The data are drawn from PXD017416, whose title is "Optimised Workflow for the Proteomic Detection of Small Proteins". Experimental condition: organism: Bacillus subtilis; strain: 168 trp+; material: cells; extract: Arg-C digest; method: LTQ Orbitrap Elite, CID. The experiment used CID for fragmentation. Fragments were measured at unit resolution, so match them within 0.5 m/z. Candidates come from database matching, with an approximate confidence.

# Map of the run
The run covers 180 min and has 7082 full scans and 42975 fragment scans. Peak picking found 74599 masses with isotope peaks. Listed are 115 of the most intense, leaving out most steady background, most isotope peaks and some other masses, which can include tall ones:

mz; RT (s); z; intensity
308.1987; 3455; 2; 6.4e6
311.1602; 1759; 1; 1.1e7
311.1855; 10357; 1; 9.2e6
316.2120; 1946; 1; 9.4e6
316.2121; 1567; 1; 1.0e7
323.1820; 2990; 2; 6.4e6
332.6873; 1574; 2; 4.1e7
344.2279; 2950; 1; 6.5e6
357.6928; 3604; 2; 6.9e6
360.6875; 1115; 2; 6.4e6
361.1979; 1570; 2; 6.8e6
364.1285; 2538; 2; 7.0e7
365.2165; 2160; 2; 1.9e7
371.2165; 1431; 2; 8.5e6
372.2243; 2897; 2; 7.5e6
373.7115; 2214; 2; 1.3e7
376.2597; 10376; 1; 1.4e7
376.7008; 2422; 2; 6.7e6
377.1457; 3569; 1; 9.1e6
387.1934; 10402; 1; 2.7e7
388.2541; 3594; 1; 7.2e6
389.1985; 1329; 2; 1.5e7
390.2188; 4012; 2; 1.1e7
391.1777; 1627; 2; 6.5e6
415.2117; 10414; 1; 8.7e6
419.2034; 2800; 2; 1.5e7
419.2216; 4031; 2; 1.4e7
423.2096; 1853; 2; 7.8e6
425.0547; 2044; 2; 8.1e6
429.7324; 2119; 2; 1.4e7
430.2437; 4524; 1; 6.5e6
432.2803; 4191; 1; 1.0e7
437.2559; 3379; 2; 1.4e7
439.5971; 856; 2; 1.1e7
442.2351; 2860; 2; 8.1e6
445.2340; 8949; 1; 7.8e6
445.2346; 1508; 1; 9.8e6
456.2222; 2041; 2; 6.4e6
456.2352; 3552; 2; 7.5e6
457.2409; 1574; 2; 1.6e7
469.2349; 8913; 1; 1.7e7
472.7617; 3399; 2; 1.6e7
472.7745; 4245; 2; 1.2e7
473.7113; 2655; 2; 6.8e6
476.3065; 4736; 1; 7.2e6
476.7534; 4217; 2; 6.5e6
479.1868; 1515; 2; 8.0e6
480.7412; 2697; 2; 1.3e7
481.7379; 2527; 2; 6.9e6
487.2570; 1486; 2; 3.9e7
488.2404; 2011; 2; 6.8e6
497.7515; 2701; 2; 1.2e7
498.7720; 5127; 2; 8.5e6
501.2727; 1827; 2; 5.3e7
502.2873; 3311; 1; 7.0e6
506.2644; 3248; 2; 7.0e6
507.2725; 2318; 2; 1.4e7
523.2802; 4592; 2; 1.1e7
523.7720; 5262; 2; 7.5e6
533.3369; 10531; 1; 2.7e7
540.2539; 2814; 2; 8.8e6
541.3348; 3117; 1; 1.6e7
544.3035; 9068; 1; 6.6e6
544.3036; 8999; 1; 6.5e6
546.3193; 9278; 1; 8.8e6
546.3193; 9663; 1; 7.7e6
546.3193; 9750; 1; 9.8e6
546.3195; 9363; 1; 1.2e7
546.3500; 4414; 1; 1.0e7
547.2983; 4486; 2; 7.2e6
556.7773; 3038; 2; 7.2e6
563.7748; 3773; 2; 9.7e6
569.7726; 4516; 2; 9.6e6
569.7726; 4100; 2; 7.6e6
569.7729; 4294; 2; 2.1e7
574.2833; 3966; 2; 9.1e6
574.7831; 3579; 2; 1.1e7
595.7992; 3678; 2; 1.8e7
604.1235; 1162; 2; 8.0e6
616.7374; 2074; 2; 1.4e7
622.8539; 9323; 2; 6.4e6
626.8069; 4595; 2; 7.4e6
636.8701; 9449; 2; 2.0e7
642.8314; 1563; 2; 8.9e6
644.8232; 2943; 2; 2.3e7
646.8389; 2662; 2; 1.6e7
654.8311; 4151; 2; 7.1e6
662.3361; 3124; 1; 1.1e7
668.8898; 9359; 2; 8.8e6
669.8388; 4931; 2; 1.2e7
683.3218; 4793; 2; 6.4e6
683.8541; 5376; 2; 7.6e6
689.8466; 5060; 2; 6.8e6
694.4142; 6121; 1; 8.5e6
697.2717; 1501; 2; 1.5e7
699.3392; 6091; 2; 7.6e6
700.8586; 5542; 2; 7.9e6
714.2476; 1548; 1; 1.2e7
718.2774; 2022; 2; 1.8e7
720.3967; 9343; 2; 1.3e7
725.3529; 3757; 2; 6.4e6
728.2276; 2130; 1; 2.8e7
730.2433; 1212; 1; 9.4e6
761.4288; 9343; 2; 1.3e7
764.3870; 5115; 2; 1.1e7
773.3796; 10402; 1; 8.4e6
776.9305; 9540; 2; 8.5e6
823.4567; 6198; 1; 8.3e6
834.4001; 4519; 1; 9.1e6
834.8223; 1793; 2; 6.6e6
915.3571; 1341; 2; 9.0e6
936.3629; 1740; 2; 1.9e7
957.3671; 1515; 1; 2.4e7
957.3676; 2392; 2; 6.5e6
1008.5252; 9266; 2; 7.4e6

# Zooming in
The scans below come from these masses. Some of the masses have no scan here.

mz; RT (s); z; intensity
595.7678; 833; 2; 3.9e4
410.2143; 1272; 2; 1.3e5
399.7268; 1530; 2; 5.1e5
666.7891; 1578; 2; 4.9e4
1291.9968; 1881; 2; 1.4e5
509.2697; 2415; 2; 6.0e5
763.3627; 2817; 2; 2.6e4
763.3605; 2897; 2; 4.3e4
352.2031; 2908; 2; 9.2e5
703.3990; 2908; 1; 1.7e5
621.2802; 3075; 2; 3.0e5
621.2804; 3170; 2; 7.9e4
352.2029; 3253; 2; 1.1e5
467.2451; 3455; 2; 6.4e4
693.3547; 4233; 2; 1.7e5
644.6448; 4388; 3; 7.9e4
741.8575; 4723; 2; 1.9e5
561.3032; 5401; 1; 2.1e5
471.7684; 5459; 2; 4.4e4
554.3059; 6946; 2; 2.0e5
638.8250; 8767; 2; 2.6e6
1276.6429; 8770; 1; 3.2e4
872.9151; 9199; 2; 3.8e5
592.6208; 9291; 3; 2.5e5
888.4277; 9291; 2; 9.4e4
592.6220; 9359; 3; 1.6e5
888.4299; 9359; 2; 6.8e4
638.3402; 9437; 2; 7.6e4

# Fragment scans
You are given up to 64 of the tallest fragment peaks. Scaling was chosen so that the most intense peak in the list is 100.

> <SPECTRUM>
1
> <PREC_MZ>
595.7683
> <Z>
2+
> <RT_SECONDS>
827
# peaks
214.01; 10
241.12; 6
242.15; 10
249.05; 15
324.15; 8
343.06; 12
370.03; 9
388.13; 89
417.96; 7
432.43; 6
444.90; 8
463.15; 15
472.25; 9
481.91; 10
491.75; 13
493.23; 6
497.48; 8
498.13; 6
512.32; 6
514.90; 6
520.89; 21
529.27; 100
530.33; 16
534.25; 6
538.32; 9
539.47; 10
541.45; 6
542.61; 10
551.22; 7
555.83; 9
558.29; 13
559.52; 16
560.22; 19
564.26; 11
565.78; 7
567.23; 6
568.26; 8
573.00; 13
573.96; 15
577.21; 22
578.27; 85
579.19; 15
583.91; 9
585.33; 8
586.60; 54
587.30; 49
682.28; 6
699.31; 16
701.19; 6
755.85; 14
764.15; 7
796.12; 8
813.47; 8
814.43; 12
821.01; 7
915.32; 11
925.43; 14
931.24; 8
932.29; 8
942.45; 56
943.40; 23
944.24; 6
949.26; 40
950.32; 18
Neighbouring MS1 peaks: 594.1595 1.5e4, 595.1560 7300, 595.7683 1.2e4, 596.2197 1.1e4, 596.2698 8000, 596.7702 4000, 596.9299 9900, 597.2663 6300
Candidates, best first:
1. IKAGGGTNNEDD (confidence 0.99)
Annotation:
mz,ion
242.15,b2
249.05,y2
529.27,b11^2
567.23,b7-H2O
568.26,b7-NH3
585.33,b7
586.60,precursor-H2O^2
682.28,b8-NH3
699.31,b8
764.15,y7
813.47,b9
925.43,b10-NH3
931.24,y10-H2O
942.45,b10
943.40,b10+i
949.26,y10
950.32,y10+i

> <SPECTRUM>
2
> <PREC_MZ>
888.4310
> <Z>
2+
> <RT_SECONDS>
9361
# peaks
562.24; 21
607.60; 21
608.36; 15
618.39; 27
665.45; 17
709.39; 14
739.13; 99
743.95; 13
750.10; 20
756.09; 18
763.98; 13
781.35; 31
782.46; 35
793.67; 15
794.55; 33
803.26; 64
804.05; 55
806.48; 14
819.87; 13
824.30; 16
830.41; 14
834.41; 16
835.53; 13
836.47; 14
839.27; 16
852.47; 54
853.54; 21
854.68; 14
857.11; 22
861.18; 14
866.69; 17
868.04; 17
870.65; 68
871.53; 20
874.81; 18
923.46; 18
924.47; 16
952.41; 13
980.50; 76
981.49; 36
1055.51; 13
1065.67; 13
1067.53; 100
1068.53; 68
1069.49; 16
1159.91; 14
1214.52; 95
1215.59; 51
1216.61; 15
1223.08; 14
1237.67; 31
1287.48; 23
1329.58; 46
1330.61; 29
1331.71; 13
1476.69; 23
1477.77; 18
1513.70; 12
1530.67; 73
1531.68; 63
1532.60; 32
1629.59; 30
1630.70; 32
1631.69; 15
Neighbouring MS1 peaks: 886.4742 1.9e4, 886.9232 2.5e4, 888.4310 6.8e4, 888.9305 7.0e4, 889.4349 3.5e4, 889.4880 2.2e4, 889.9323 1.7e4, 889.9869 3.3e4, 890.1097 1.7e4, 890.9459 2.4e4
Candidates, best first:
1. GIEFDFSGAAYEKDVK (confidence 0.99)
Annotation:
mz,ion
562.24,b5
618.39,y5
665.45,y12^2
709.39,b6
739.13,y13^2
781.35,y6
803.26,y14^2
834.41,y7-H2O
852.47,y7
853.54,y7+i
923.46,y8
980.50,y9
981.49,y9+i
1067.53,y10
1068.53,y10+i
1214.52,y11
1215.59,y11+i
1287.48,b12
1329.58,y12
1330.61,y12+i
1476.69,y13
1477.77,y13+i
1513.70,b14-NH3
1530.67,b14
1531.68,b14+i
1629.59,b15
1630.70,b15+i

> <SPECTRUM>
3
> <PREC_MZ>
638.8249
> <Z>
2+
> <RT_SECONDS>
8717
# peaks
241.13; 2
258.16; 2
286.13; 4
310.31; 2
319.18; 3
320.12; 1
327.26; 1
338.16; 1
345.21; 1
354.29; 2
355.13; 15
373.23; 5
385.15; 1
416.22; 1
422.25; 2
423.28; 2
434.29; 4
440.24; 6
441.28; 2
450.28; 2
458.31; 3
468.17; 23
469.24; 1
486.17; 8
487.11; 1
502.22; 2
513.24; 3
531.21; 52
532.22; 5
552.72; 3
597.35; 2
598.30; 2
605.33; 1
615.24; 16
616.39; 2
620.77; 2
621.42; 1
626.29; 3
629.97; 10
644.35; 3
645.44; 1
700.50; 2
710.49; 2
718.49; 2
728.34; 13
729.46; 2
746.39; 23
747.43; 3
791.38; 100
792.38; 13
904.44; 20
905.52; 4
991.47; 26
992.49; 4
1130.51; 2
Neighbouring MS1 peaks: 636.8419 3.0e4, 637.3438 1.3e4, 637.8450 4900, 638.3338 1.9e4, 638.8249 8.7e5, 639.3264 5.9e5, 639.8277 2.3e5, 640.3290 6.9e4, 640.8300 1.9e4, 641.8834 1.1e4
Candidates, best first:
1. N(deam)GLSIFLPN(deam)GDK (confidence 0.98)
Annotation:
mz,ion
258.16,a3
286.13,b3
319.18,y3
355.13,b4-H2O
373.23,b4
434.29,y4
458.31,a5
468.17,b5-H2O
486.17,b5
487.11,b5+i
513.24,y5-H2O
531.21,y5
532.22,y5+i
552.72,y10^2
615.24,b6-H2O
626.29,y6-H2O
629.97,precursor-H2O^2
644.35,y6
645.44,y6+i
728.34,b7-H2O
746.39,b7
747.43,b7+i
791.38,y7
792.38,y7+i
904.44,y8
905.52,y8+i
991.47,y9
992.49,y9+i
1130.51,b11

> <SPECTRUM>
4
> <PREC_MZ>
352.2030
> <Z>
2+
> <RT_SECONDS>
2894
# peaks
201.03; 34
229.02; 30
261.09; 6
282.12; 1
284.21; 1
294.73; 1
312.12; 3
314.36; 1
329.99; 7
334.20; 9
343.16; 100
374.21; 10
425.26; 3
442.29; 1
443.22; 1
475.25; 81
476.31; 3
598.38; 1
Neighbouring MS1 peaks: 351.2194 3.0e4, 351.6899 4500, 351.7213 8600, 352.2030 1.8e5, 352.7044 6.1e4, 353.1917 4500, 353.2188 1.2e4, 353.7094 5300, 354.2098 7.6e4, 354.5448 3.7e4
Candidates, best first:
1. DLTLGGK (confidence 0.98)
Annotation:
mz,ion
201.03,a2
229.02,b2
261.09,y3
312.12,b3-H2O
329.99,b3
343.16,precursor-H2O^2
374.21,y4
425.26,b4-H2O
443.22,b4
475.25,y5
476.31,y5+i

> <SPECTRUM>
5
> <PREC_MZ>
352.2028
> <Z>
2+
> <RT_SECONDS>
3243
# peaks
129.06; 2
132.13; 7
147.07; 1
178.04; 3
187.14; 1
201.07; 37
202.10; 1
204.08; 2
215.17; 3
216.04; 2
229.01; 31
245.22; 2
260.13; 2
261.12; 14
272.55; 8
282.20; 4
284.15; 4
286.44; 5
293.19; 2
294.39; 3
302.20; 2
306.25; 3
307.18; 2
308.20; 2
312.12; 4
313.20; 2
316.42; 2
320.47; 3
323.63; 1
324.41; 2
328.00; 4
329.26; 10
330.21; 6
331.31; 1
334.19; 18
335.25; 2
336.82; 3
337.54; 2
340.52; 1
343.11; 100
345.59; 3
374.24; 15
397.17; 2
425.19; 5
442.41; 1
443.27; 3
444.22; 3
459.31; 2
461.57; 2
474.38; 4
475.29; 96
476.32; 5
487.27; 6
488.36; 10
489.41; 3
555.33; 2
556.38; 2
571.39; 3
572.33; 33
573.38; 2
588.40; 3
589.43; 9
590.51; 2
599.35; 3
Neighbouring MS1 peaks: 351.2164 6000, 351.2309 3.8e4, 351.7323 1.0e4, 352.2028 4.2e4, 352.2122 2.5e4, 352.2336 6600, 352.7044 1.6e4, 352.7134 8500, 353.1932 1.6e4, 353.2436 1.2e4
Same precursor as scan 4, but 6 min later. Recurring here: scan 4's b2, b3, b4, y3, y4 and y5.
Candidates, best first:
1. DLTLGGK (confidence 0.99)
Annotation:
mz,ion
129.06,y1-H2O
201.07,a2
229.01,b2
261.12,y3
302.20,a3
312.12,b3-H2O
330.21,b3
343.11,precursor-H2O^2
374.24,y4
425.19,b4-H2O
443.27,b4
475.29,y5
476.32,y5+i
571.39,y6-NH3
588.40,y6

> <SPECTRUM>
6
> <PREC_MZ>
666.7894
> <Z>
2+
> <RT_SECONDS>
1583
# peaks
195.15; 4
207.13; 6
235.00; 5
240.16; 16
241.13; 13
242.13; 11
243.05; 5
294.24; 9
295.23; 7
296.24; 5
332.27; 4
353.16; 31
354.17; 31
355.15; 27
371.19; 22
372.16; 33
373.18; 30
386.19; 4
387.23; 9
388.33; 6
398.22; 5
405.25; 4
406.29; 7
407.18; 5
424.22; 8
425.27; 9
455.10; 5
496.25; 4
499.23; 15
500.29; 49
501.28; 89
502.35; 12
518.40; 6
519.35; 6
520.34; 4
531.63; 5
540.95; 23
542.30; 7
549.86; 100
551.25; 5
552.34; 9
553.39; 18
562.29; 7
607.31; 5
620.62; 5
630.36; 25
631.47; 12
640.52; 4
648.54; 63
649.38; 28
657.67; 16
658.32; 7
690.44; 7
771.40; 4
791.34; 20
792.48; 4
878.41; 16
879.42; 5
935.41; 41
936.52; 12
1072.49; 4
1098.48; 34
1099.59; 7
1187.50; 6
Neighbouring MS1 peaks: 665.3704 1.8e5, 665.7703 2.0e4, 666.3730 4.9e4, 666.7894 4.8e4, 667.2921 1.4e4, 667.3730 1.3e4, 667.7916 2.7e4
Candidates, best first:
1. AYYGSTQDDANK (confidence 0.99)
Annotation:
mz,ion
207.13,a2
235.00,b2
332.27,y3
387.23,y7-H2O^2
398.22,b3
455.10,b4
540.95,y10-H2O^2
542.30,b5
549.86,y10^2
562.29,y5
657.67,precursor-H2O^2
690.44,y6
771.40,b7
791.34,y7
792.48,y7+i
878.41,y8
879.42,y8+i
935.41,y9
936.52,y9+i
1072.49,b10
1098.48,y10
1099.59,y10+i

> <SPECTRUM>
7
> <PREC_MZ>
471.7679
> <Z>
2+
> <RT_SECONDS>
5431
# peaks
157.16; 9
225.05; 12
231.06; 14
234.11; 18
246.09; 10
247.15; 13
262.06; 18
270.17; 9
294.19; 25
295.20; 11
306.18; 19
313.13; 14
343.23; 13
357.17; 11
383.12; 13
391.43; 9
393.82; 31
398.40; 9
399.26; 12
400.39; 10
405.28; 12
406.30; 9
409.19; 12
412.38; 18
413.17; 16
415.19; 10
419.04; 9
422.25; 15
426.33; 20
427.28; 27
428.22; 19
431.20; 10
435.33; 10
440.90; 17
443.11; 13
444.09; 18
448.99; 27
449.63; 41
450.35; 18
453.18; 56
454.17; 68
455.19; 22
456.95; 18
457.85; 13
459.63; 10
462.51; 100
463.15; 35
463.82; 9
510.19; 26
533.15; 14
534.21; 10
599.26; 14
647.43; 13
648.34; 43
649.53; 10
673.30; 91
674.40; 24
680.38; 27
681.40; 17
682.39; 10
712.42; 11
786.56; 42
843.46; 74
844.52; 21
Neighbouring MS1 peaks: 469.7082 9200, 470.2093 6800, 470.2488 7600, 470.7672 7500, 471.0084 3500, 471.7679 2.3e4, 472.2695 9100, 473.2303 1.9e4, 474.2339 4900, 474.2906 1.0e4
Candidates, best first:
1. VGIYYLSK (confidence 0.98)
Annotation:
mz,ion
157.16,b2
234.11,y2
270.17,b3
393.82,y6^2
415.19,b4-H2O
462.51,precursor-H2O^2
510.19,y4
673.30,y5
674.40,y5+i
786.56,y6
843.46,y7
844.52,y7+i

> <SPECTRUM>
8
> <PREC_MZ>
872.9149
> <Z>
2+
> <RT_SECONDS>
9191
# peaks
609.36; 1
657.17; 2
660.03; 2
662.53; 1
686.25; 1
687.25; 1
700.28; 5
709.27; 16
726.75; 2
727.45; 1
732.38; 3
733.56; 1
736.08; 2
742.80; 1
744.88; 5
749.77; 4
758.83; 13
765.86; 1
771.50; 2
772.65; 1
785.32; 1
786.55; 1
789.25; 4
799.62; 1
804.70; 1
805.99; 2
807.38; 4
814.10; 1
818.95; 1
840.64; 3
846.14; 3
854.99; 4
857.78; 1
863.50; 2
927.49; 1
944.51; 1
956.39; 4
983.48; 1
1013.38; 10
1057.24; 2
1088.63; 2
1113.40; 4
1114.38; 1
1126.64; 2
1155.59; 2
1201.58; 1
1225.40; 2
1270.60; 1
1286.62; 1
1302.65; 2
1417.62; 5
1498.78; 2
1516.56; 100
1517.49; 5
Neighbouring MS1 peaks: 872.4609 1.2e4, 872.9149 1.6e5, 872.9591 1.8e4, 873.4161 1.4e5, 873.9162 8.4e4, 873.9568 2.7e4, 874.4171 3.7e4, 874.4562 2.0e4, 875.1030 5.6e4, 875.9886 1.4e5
Candidates, best first:
1. DVTGFVLGGHGDDM(ox)VPL (confidence 0.99)
Annotation:
mz,ion
709.27,b14^2
732.38,b7
733.56,b7+i
758.83,b15^2
789.25,b8
807.38,b16^2
956.39,y9
1013.38,y10
1155.59,b12
1417.62,b14
1498.78,b15-H2O
1516.56,b15
1517.49,b15+i

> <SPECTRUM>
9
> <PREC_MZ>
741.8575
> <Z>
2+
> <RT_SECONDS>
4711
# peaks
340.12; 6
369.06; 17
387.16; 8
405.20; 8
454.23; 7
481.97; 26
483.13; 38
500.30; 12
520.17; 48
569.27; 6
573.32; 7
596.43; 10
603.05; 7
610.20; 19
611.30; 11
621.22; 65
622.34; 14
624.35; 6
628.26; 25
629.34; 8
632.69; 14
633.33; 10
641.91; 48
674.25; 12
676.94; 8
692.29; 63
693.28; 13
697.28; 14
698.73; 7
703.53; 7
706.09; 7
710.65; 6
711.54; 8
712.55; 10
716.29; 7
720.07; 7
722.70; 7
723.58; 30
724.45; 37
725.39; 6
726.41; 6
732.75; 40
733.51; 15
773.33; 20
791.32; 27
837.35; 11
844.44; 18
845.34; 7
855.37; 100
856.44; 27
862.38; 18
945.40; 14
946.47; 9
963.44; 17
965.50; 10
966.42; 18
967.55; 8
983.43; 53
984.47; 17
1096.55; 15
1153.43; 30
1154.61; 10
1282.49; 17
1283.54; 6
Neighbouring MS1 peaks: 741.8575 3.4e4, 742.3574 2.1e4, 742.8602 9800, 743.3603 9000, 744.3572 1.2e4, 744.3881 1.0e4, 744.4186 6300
Candidates, best first:
1. SIEGLQYATDTER (confidence 0.99)
Annotation:
mz,ion
369.06,b4-H2O
405.20,y3
500.30,b5
520.17,y4
610.20,b6-H2O
621.22,y5
622.34,y5+i
628.26,b6
629.34,b6+i
641.91,y11^2
674.25,y6-H2O
692.29,y6
693.28,y6+i
732.75,precursor-H2O^2
773.33,b7-H2O
791.32,b7
837.35,y7-H2O
844.44,b8-H2O
855.37,y7
856.44,y7+i
862.38,b8
945.40,b9-H2O
946.47,b9-H2O+i
963.44,b9
983.43,y8
984.47,y8+i
1096.55,y9
1153.43,y10
1154.61,y10+i
1282.49,y11
1283.54,y11+i

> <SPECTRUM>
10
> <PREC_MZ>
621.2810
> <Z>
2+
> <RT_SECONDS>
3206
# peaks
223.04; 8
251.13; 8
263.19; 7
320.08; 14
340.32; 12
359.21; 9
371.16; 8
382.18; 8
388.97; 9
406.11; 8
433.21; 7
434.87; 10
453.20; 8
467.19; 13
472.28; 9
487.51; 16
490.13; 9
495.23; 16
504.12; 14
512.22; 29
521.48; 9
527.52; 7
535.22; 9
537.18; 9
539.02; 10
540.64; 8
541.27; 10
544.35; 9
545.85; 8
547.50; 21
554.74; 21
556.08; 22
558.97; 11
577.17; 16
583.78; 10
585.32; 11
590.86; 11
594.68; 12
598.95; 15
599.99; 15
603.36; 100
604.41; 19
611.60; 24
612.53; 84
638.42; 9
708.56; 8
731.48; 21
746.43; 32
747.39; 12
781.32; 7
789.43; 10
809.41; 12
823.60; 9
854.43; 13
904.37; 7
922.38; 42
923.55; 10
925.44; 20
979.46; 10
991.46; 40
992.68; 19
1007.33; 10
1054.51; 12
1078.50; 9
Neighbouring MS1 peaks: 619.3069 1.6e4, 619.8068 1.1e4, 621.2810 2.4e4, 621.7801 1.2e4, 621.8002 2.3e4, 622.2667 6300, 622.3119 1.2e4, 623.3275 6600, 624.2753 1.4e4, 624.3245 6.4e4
Candidates, best first:
1. YSSDEKVLGED (confidence 0.99)
Annotation:
mz,ion
223.04,a2
251.13,b2
263.19,y2
320.08,y3 or b3-H2O
433.21,y4
453.20,b4
612.53,precursor-H2O^2
781.32,a7
789.43,y7
809.41,b7
922.38,b8
923.55,b8+i
979.46,b9
991.46,y9
1078.50,y10

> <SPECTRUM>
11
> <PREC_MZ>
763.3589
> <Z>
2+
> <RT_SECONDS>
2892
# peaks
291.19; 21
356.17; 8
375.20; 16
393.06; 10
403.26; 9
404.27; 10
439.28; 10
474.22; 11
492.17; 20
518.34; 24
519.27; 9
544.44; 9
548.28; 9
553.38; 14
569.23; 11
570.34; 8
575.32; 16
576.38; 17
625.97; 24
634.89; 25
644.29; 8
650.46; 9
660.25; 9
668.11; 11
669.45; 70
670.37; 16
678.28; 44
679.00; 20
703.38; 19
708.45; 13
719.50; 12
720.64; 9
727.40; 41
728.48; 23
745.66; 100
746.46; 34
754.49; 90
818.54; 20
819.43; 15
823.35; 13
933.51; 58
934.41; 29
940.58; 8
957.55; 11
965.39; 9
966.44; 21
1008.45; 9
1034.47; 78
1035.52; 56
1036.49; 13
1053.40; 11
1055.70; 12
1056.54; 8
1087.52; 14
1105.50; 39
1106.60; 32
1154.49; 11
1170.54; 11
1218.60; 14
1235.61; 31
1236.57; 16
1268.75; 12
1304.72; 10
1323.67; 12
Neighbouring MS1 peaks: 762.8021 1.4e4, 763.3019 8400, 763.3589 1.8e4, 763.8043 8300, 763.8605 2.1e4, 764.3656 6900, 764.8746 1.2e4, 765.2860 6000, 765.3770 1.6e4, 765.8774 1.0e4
Candidates, best first:
1. AVSYATDDGQNLSGK (confidence 0.99)
Annotation:
mz,ion
291.19,y3
403.26,b4-H2O
404.27,y4
474.22,b5-H2O
492.17,b5
518.34,y5
519.27,y5+i
553.38,y11^2
575.32,b6-H2O
634.89,y12^2
669.45,y13-H2O^2
678.28,y13^2
703.38,y7
708.45,b7
754.49,precursor-H2O^2
818.54,y8
823.35,b8
933.51,y9
934.41,y9+i
1008.45,b10
1034.47,y10
1035.52,y10+i
1087.52,y11-H2O
1105.50,y11
1106.60,y11+i
1218.60,b12-NH3
1235.61,b12
1236.57,b12+i

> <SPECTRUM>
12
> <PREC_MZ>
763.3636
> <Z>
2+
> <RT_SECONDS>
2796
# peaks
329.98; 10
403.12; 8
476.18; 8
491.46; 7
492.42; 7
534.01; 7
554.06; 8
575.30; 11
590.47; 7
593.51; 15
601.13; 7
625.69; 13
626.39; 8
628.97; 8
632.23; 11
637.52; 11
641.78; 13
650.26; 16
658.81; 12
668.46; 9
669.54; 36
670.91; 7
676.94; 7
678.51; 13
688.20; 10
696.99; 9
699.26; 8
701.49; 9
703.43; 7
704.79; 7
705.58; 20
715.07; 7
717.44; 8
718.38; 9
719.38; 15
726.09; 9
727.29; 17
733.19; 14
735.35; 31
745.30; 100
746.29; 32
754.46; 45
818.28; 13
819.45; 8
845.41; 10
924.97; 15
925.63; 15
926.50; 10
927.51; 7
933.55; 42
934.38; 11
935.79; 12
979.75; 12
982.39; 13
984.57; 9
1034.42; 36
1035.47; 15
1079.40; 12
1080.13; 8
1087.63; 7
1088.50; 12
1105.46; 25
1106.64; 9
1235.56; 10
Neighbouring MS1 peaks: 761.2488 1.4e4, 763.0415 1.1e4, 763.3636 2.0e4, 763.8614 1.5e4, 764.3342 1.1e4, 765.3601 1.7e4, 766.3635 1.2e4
The same precursor as scan 11, but 2 min earlier. The peaks in common include that scan's b12, y7, y8, y9, y10, y11 and y13^2.
Candidates, best first:
1. AVSYATDDGQNLSGK (confidence 0.99)
Annotation:
mz,ion
403.12,b4-H2O
575.30,b6-H2O
669.54,y13-H2O^2
678.51,y13^2
703.43,y7
754.46,precursor-H2O^2
818.28,y8
819.45,y8+i
933.55,y9
934.38,y9+i
1034.42,y10
1035.47,y10+i
1087.63,y11-H2O
1088.50,y11-NH3
1105.46,y11
1106.64,y11+i
1235.56,b12

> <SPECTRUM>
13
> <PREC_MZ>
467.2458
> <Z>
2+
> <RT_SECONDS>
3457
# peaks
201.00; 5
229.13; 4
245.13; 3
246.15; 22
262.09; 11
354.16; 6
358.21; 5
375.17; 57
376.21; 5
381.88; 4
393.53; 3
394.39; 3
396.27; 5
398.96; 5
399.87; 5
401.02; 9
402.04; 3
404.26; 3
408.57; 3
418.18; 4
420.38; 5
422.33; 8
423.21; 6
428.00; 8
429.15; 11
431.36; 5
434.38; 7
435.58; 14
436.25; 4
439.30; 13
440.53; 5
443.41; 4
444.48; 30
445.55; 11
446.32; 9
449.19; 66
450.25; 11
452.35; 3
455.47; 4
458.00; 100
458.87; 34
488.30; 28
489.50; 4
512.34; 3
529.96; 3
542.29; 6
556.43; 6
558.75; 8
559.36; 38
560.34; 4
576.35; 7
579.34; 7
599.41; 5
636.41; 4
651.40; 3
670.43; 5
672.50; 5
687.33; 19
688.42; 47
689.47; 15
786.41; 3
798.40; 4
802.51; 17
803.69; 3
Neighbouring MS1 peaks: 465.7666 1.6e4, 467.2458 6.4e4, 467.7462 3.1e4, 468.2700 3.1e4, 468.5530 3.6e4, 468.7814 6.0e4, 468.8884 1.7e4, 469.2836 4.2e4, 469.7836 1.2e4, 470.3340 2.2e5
Candidates, best first:
1. MNEAILSR (confidence 0.98)
Annotation:
mz,ion
229.13,b2-NH3
245.13,y2-NH3
246.15,b2
262.09,y2
375.17,b3 or y3
418.18,a4
429.15,b4-NH3
458.00,precursor-H2O^2
488.30,y4
559.36,y5
560.34,y5+i
670.43,y6-H2O
672.50,b6
688.42,y6
689.47,y6+i
802.51,y7
803.69,y7+i

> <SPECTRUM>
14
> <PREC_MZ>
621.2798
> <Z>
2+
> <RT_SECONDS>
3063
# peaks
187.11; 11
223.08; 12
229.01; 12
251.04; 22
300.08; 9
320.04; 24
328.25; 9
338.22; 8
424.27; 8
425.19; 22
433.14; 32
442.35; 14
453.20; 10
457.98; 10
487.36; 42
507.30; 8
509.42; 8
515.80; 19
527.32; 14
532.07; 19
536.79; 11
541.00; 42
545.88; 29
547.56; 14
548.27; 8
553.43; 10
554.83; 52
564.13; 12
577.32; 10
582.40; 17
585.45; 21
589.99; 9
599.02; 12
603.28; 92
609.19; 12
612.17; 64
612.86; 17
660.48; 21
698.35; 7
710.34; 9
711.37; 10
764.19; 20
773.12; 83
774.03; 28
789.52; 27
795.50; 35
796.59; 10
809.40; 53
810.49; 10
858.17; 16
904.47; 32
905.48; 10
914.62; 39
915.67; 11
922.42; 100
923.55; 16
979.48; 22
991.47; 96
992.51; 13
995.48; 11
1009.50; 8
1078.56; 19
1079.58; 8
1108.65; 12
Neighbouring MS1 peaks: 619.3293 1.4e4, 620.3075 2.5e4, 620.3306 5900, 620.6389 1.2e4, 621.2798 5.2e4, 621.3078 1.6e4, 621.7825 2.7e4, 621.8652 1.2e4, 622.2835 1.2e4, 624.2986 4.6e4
The same precursor as scan 10, but 2 min earlier. Shared peaks include that scan's b4, b7, b8, b9, y4, y7, y9 and y10.
Candidates, best first:
1. YSSDEKVLGED (confidence 0.99)
Annotation:
mz,ion
223.08,a2
251.04,b2
320.04,y3 or b3-H2O
338.22,b3
425.19,a4
433.14,y4
453.20,b4
554.83,b10^2
564.13,b5-H2O
582.40,b5
612.17,precursor-H2O^2
660.48,y6
710.34,b6
789.52,y7
809.40,b7
810.49,b7+i
904.47,y8
922.42,b8
923.55,b8+i
979.48,b9
991.47,y9
992.51,y9+i
1078.56,y10
1079.58,y10+i
1108.65,b10

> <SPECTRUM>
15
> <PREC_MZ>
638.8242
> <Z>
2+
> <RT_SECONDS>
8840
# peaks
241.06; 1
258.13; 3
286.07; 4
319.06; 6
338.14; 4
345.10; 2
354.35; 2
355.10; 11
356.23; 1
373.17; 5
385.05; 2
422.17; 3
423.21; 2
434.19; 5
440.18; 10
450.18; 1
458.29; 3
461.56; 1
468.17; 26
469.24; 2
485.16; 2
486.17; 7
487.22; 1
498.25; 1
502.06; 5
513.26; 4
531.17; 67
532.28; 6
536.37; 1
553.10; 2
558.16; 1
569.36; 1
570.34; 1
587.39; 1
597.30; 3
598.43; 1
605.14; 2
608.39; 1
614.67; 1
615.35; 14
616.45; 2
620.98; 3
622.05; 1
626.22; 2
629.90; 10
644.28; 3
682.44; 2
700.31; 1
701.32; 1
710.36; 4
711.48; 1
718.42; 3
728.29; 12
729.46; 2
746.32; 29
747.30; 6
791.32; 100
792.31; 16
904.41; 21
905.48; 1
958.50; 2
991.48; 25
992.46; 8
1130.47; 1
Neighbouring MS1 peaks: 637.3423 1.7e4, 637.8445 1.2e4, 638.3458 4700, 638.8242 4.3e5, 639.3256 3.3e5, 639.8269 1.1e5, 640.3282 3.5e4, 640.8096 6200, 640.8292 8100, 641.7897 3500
Same precursor as scan 3, but 2 min later. Shared peaks include that scan's b7, y3, y4, y5, y6, y7, y8 and y9.
Candidates, best first:
1. N(deam)GLSIFLPN(deam)GDK (confidence 0.95)
Annotation:
mz,ion
258.13,a3
286.07,b3
319.06,y3
345.10,a4
355.10,b4-H2O
356.23,b4-H2O+i
373.17,b4
434.19,y4
458.29,a5
468.17,b5-H2O
486.17,b5
487.22,b5+i
513.26,y5-H2O
531.17,y5
532.28,y5+i
615.35,b6-H2O
616.45,b6-H2O+i
626.22,y6-H2O
629.90,precursor-H2O^2
644.28,y6
718.42,a7
728.29,b7-H2O
729.46,b7-H2O+i
746.32,b7
747.30,b7+i
791.32,y7
792.31,y7+i
904.41,y8
905.48,y8+i
958.50,b9
991.48,y9
992.46,y9+i

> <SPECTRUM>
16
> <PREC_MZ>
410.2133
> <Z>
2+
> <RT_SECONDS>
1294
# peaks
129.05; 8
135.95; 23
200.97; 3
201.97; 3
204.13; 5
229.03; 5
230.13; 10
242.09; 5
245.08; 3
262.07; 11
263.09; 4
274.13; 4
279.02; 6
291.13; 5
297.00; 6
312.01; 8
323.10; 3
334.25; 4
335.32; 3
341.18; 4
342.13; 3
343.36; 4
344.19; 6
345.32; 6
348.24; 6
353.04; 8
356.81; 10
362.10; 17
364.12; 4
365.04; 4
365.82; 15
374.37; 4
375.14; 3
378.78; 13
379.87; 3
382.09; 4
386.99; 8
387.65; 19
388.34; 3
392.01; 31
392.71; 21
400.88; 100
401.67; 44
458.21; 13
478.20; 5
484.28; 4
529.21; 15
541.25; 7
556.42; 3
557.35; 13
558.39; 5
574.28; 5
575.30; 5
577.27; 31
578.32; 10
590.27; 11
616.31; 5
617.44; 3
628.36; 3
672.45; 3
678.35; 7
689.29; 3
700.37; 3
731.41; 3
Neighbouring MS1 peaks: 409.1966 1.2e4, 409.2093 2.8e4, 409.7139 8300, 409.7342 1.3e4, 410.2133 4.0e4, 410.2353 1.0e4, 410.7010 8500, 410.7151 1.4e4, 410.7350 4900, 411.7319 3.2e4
Candidates, best first:
1. TKDLASNA (confidence 0.99)
Annotation:
mz,ion
204.13,y2
230.13,b2
291.13,y3
344.19,y4-H2O
362.10,y4
365.82,b7^2
400.88,precursor-H2O^2
458.21,b4
529.21,b5
590.27,y6
616.31,b6
700.37,y7-H2O

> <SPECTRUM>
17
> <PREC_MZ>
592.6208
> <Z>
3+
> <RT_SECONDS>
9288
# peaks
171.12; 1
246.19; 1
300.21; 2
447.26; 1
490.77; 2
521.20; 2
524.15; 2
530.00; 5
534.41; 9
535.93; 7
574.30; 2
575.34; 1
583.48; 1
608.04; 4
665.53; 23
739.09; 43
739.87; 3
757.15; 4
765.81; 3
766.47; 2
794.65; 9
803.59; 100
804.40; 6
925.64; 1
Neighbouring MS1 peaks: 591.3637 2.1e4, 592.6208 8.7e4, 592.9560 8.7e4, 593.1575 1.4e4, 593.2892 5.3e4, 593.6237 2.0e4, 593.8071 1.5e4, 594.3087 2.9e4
The same neutral mass as scan 2, at another charge. The peaks in common include scan 2's y12^2, y13^2 and y14^2.
Candidates, best first:
1. GIEFDFSGAAYEKDVK (confidence 0.90)
Annotation:
mz,ion
171.12,b2
246.19,y2
300.21,b3
447.26,b4
534.41,y10^2
535.93,y14^3
608.04,y11^2
665.53,y12^2
739.09,y13^2
765.81,b14^2
794.65,y14-H2O^2
803.59,y14^2

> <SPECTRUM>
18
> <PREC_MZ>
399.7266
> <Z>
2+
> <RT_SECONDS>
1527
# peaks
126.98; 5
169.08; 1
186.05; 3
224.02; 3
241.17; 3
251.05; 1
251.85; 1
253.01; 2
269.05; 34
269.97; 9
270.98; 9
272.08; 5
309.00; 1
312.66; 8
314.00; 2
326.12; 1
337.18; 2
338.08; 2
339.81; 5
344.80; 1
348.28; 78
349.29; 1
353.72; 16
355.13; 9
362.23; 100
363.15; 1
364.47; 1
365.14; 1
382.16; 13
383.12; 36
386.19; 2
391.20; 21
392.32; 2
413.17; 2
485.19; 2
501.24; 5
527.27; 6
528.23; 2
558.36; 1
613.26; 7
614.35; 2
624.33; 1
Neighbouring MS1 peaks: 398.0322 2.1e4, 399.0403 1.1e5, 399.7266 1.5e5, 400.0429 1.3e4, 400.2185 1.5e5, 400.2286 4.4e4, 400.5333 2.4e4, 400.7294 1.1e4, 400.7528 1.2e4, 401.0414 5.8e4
Candidates, best first:
1. GQKVNPVG (confidence 0.99)
Annotation:
mz,ion
186.05,b2
272.08,y3
312.66,b6^2
362.23,b7^2
386.19,y4
527.27,b5
528.23,b5+i
613.26,y6
614.35,y6+i

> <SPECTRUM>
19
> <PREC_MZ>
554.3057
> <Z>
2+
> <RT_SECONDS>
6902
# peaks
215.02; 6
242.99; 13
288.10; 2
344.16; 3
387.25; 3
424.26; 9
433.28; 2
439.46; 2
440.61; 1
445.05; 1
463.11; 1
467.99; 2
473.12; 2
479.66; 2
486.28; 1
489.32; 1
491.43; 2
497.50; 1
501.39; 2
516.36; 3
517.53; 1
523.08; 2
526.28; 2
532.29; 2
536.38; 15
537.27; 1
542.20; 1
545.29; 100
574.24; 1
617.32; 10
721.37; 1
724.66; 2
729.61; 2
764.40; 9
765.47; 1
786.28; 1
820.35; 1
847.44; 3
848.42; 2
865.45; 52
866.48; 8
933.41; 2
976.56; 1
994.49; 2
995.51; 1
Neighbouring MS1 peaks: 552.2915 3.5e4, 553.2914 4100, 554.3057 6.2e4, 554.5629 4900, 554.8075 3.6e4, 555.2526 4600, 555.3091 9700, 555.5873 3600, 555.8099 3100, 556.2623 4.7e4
Candidates, best first:
1. IETFTEVLR (confidence 0.99)
Annotation:
mz,ion
215.02,a2
242.99,b2
344.16,b3
387.25,y3
424.26,y7-H2O^2
473.12,b4-H2O
516.36,y4
517.53,y4+i
545.29,precursor-H2O^2
617.32,y5
764.40,y6
765.47,y6+i
847.44,y7-H2O
865.45,y7
866.48,y7+i
933.41,b8
994.49,y8
995.51,y8+i

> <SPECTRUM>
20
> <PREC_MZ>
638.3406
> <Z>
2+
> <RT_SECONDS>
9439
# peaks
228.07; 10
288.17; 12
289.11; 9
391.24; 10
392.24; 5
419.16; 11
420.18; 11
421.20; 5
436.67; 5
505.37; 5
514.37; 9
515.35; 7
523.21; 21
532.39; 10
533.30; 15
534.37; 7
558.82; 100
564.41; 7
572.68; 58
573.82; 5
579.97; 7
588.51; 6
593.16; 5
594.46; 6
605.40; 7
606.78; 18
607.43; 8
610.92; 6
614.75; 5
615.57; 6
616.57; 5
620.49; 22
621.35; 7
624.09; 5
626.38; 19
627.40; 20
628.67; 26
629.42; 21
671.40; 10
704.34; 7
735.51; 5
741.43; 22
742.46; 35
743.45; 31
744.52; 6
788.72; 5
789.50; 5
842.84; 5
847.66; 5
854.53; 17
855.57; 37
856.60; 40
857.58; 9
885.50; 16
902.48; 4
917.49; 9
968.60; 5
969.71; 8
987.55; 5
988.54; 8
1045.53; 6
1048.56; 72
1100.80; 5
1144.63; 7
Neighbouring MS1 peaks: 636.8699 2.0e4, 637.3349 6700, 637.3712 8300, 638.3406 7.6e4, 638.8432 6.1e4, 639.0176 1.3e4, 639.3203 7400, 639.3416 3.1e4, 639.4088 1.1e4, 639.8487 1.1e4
Candidates, best first:
1. VQYDVVFHGVL (confidence 0.99)
Annotation:
mz,ion
228.07,b2
288.17,y3
391.24,b3
572.68,b10^2
605.40,b5
671.40,y6
704.34,b6
885.50,y8
988.54,b8
1045.53,b9
1048.56,y9
1144.63,b10

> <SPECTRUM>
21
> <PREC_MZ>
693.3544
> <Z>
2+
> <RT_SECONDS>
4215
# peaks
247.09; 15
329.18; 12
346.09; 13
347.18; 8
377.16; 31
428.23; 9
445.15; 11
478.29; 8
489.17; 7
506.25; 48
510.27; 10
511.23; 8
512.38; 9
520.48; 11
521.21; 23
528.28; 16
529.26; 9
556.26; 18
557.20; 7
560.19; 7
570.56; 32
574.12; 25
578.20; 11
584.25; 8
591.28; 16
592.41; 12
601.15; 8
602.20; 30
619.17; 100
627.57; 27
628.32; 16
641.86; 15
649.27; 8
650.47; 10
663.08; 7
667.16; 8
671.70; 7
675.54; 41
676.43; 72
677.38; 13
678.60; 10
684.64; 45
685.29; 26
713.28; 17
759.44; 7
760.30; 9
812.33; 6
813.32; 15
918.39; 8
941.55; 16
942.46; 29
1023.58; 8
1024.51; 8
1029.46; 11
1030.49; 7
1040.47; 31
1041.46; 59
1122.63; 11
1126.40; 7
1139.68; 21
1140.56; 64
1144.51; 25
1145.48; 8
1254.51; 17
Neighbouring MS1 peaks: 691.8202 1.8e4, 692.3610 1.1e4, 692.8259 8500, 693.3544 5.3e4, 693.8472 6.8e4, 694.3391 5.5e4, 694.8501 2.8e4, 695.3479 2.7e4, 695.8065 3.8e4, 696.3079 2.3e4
Candidates, best first:
1. LIGNASANAEVVNN (confidence 0.90)
Annotation:
mz,ion
247.09,y2
329.18,y3-NH3
346.09,y3
428.23,y4-NH3
445.15,y4
528.28,a6
556.26,b6
574.12,y5
684.64,precursor-H2O^2
759.44,y7
813.32,y8-NH3
941.55,b10
1023.58,b11-NH3
1040.47,b11
1122.63,b12-NH3
1139.68,b12

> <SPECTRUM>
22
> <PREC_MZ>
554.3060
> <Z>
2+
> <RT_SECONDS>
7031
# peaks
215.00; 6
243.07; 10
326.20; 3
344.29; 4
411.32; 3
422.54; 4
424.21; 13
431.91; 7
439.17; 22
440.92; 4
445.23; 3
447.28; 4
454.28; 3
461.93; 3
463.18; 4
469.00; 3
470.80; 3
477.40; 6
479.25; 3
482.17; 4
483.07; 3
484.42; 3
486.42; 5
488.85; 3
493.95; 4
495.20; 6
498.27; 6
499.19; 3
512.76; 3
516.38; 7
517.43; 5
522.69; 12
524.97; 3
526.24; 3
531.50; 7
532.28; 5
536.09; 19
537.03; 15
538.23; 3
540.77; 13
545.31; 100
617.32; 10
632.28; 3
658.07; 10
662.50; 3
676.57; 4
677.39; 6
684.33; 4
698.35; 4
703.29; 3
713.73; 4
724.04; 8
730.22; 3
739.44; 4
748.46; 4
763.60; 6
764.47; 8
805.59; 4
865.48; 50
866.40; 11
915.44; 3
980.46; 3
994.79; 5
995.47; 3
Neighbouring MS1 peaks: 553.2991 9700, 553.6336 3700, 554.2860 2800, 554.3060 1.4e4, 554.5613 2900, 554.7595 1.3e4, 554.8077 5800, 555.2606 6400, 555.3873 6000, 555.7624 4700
Same precursor as scan 19, but 2 min later. The peaks in common include that scan's b2, b3, y4, y5, y6 and y7.
Candidates, best first:
1. IETFTEVLR (confidence 0.99)
Annotation:
mz,ion
243.07,b2
326.20,b3-H2O
344.29,b3
424.21,y7-H2O^2
516.38,y4
545.31,precursor-H2O^2
617.32,y5
703.29,b6-H2O
764.47,y6
865.48,y7
866.40,y7+i
915.44,b8-H2O

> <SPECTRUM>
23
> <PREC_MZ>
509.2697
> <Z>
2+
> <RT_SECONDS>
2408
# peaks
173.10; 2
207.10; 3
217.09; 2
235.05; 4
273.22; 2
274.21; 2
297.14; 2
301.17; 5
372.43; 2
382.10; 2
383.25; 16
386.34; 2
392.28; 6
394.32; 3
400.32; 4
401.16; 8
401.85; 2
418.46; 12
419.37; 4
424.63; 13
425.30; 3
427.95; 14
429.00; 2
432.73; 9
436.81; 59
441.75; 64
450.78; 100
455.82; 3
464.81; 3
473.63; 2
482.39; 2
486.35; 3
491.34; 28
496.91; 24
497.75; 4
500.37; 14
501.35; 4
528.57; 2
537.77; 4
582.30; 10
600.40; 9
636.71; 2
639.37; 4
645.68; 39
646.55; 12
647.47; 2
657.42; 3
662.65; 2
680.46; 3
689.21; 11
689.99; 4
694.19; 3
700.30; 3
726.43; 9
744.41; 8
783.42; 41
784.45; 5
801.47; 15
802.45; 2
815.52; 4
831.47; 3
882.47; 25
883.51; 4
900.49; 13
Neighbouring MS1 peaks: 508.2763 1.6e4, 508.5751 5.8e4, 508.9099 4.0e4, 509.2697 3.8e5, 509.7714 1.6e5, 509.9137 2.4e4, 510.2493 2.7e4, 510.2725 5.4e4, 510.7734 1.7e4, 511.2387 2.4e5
Candidates, best first:
1. EGGRTVGSGVV (confidence 0.99)
Annotation:
mz,ion
274.21,y3
383.25,b4-NH3
418.46,y5
419.37,y5+i
450.78,b10^2
500.37,precursor-H2O^2
582.30,b6-H2O
600.40,b6
639.37,b7-H2O
657.42,b7
726.43,b8-H2O
744.41,b8
783.42,b9-H2O
801.47,b9
802.45,b9+i
831.47,y9
882.47,b10-H2O
900.49,b10

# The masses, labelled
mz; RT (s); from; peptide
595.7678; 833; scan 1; IKAGGGTNNEDD
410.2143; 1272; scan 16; TKDLASNA
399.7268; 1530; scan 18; GQKVNPVG
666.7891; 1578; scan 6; AYYGSTQDDANK
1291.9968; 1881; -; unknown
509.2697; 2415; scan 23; EGGRTVGSGVV
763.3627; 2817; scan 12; AVSYATDDGQNLSGK
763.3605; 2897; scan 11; AVSYATDDGQNLSGK
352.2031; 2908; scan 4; DLTLGGK
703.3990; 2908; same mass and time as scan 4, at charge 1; DLTLGGK
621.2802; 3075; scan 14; YSSDEKVLGED
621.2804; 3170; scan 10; YSSDEKVLGED
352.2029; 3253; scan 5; DLTLGGK
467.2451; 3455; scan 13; MNEAILSR
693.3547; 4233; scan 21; LIGNASANAEVVNN
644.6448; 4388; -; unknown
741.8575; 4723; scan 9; SIEGLQYATDTER
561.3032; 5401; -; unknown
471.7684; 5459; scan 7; VGIYYLSK
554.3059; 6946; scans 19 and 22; IETFTEVLR
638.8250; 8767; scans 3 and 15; N(deam)GLSIFLPN(deam)GDK
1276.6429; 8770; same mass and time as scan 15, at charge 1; N(deam)GLSIFLPN(deam)GDK
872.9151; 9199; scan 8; DVTGFVLGGHGDDM(ox)VPL
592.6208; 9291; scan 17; GIEFDFSGAAYEKDVK
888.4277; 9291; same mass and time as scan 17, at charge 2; GIEFDFSGAAYEKDVK
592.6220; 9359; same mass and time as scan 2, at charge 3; GIEFDFSGAAYEKDVK
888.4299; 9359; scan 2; GIEFDFSGAAYEKDVK
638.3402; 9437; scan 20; VQYDVVFHGVL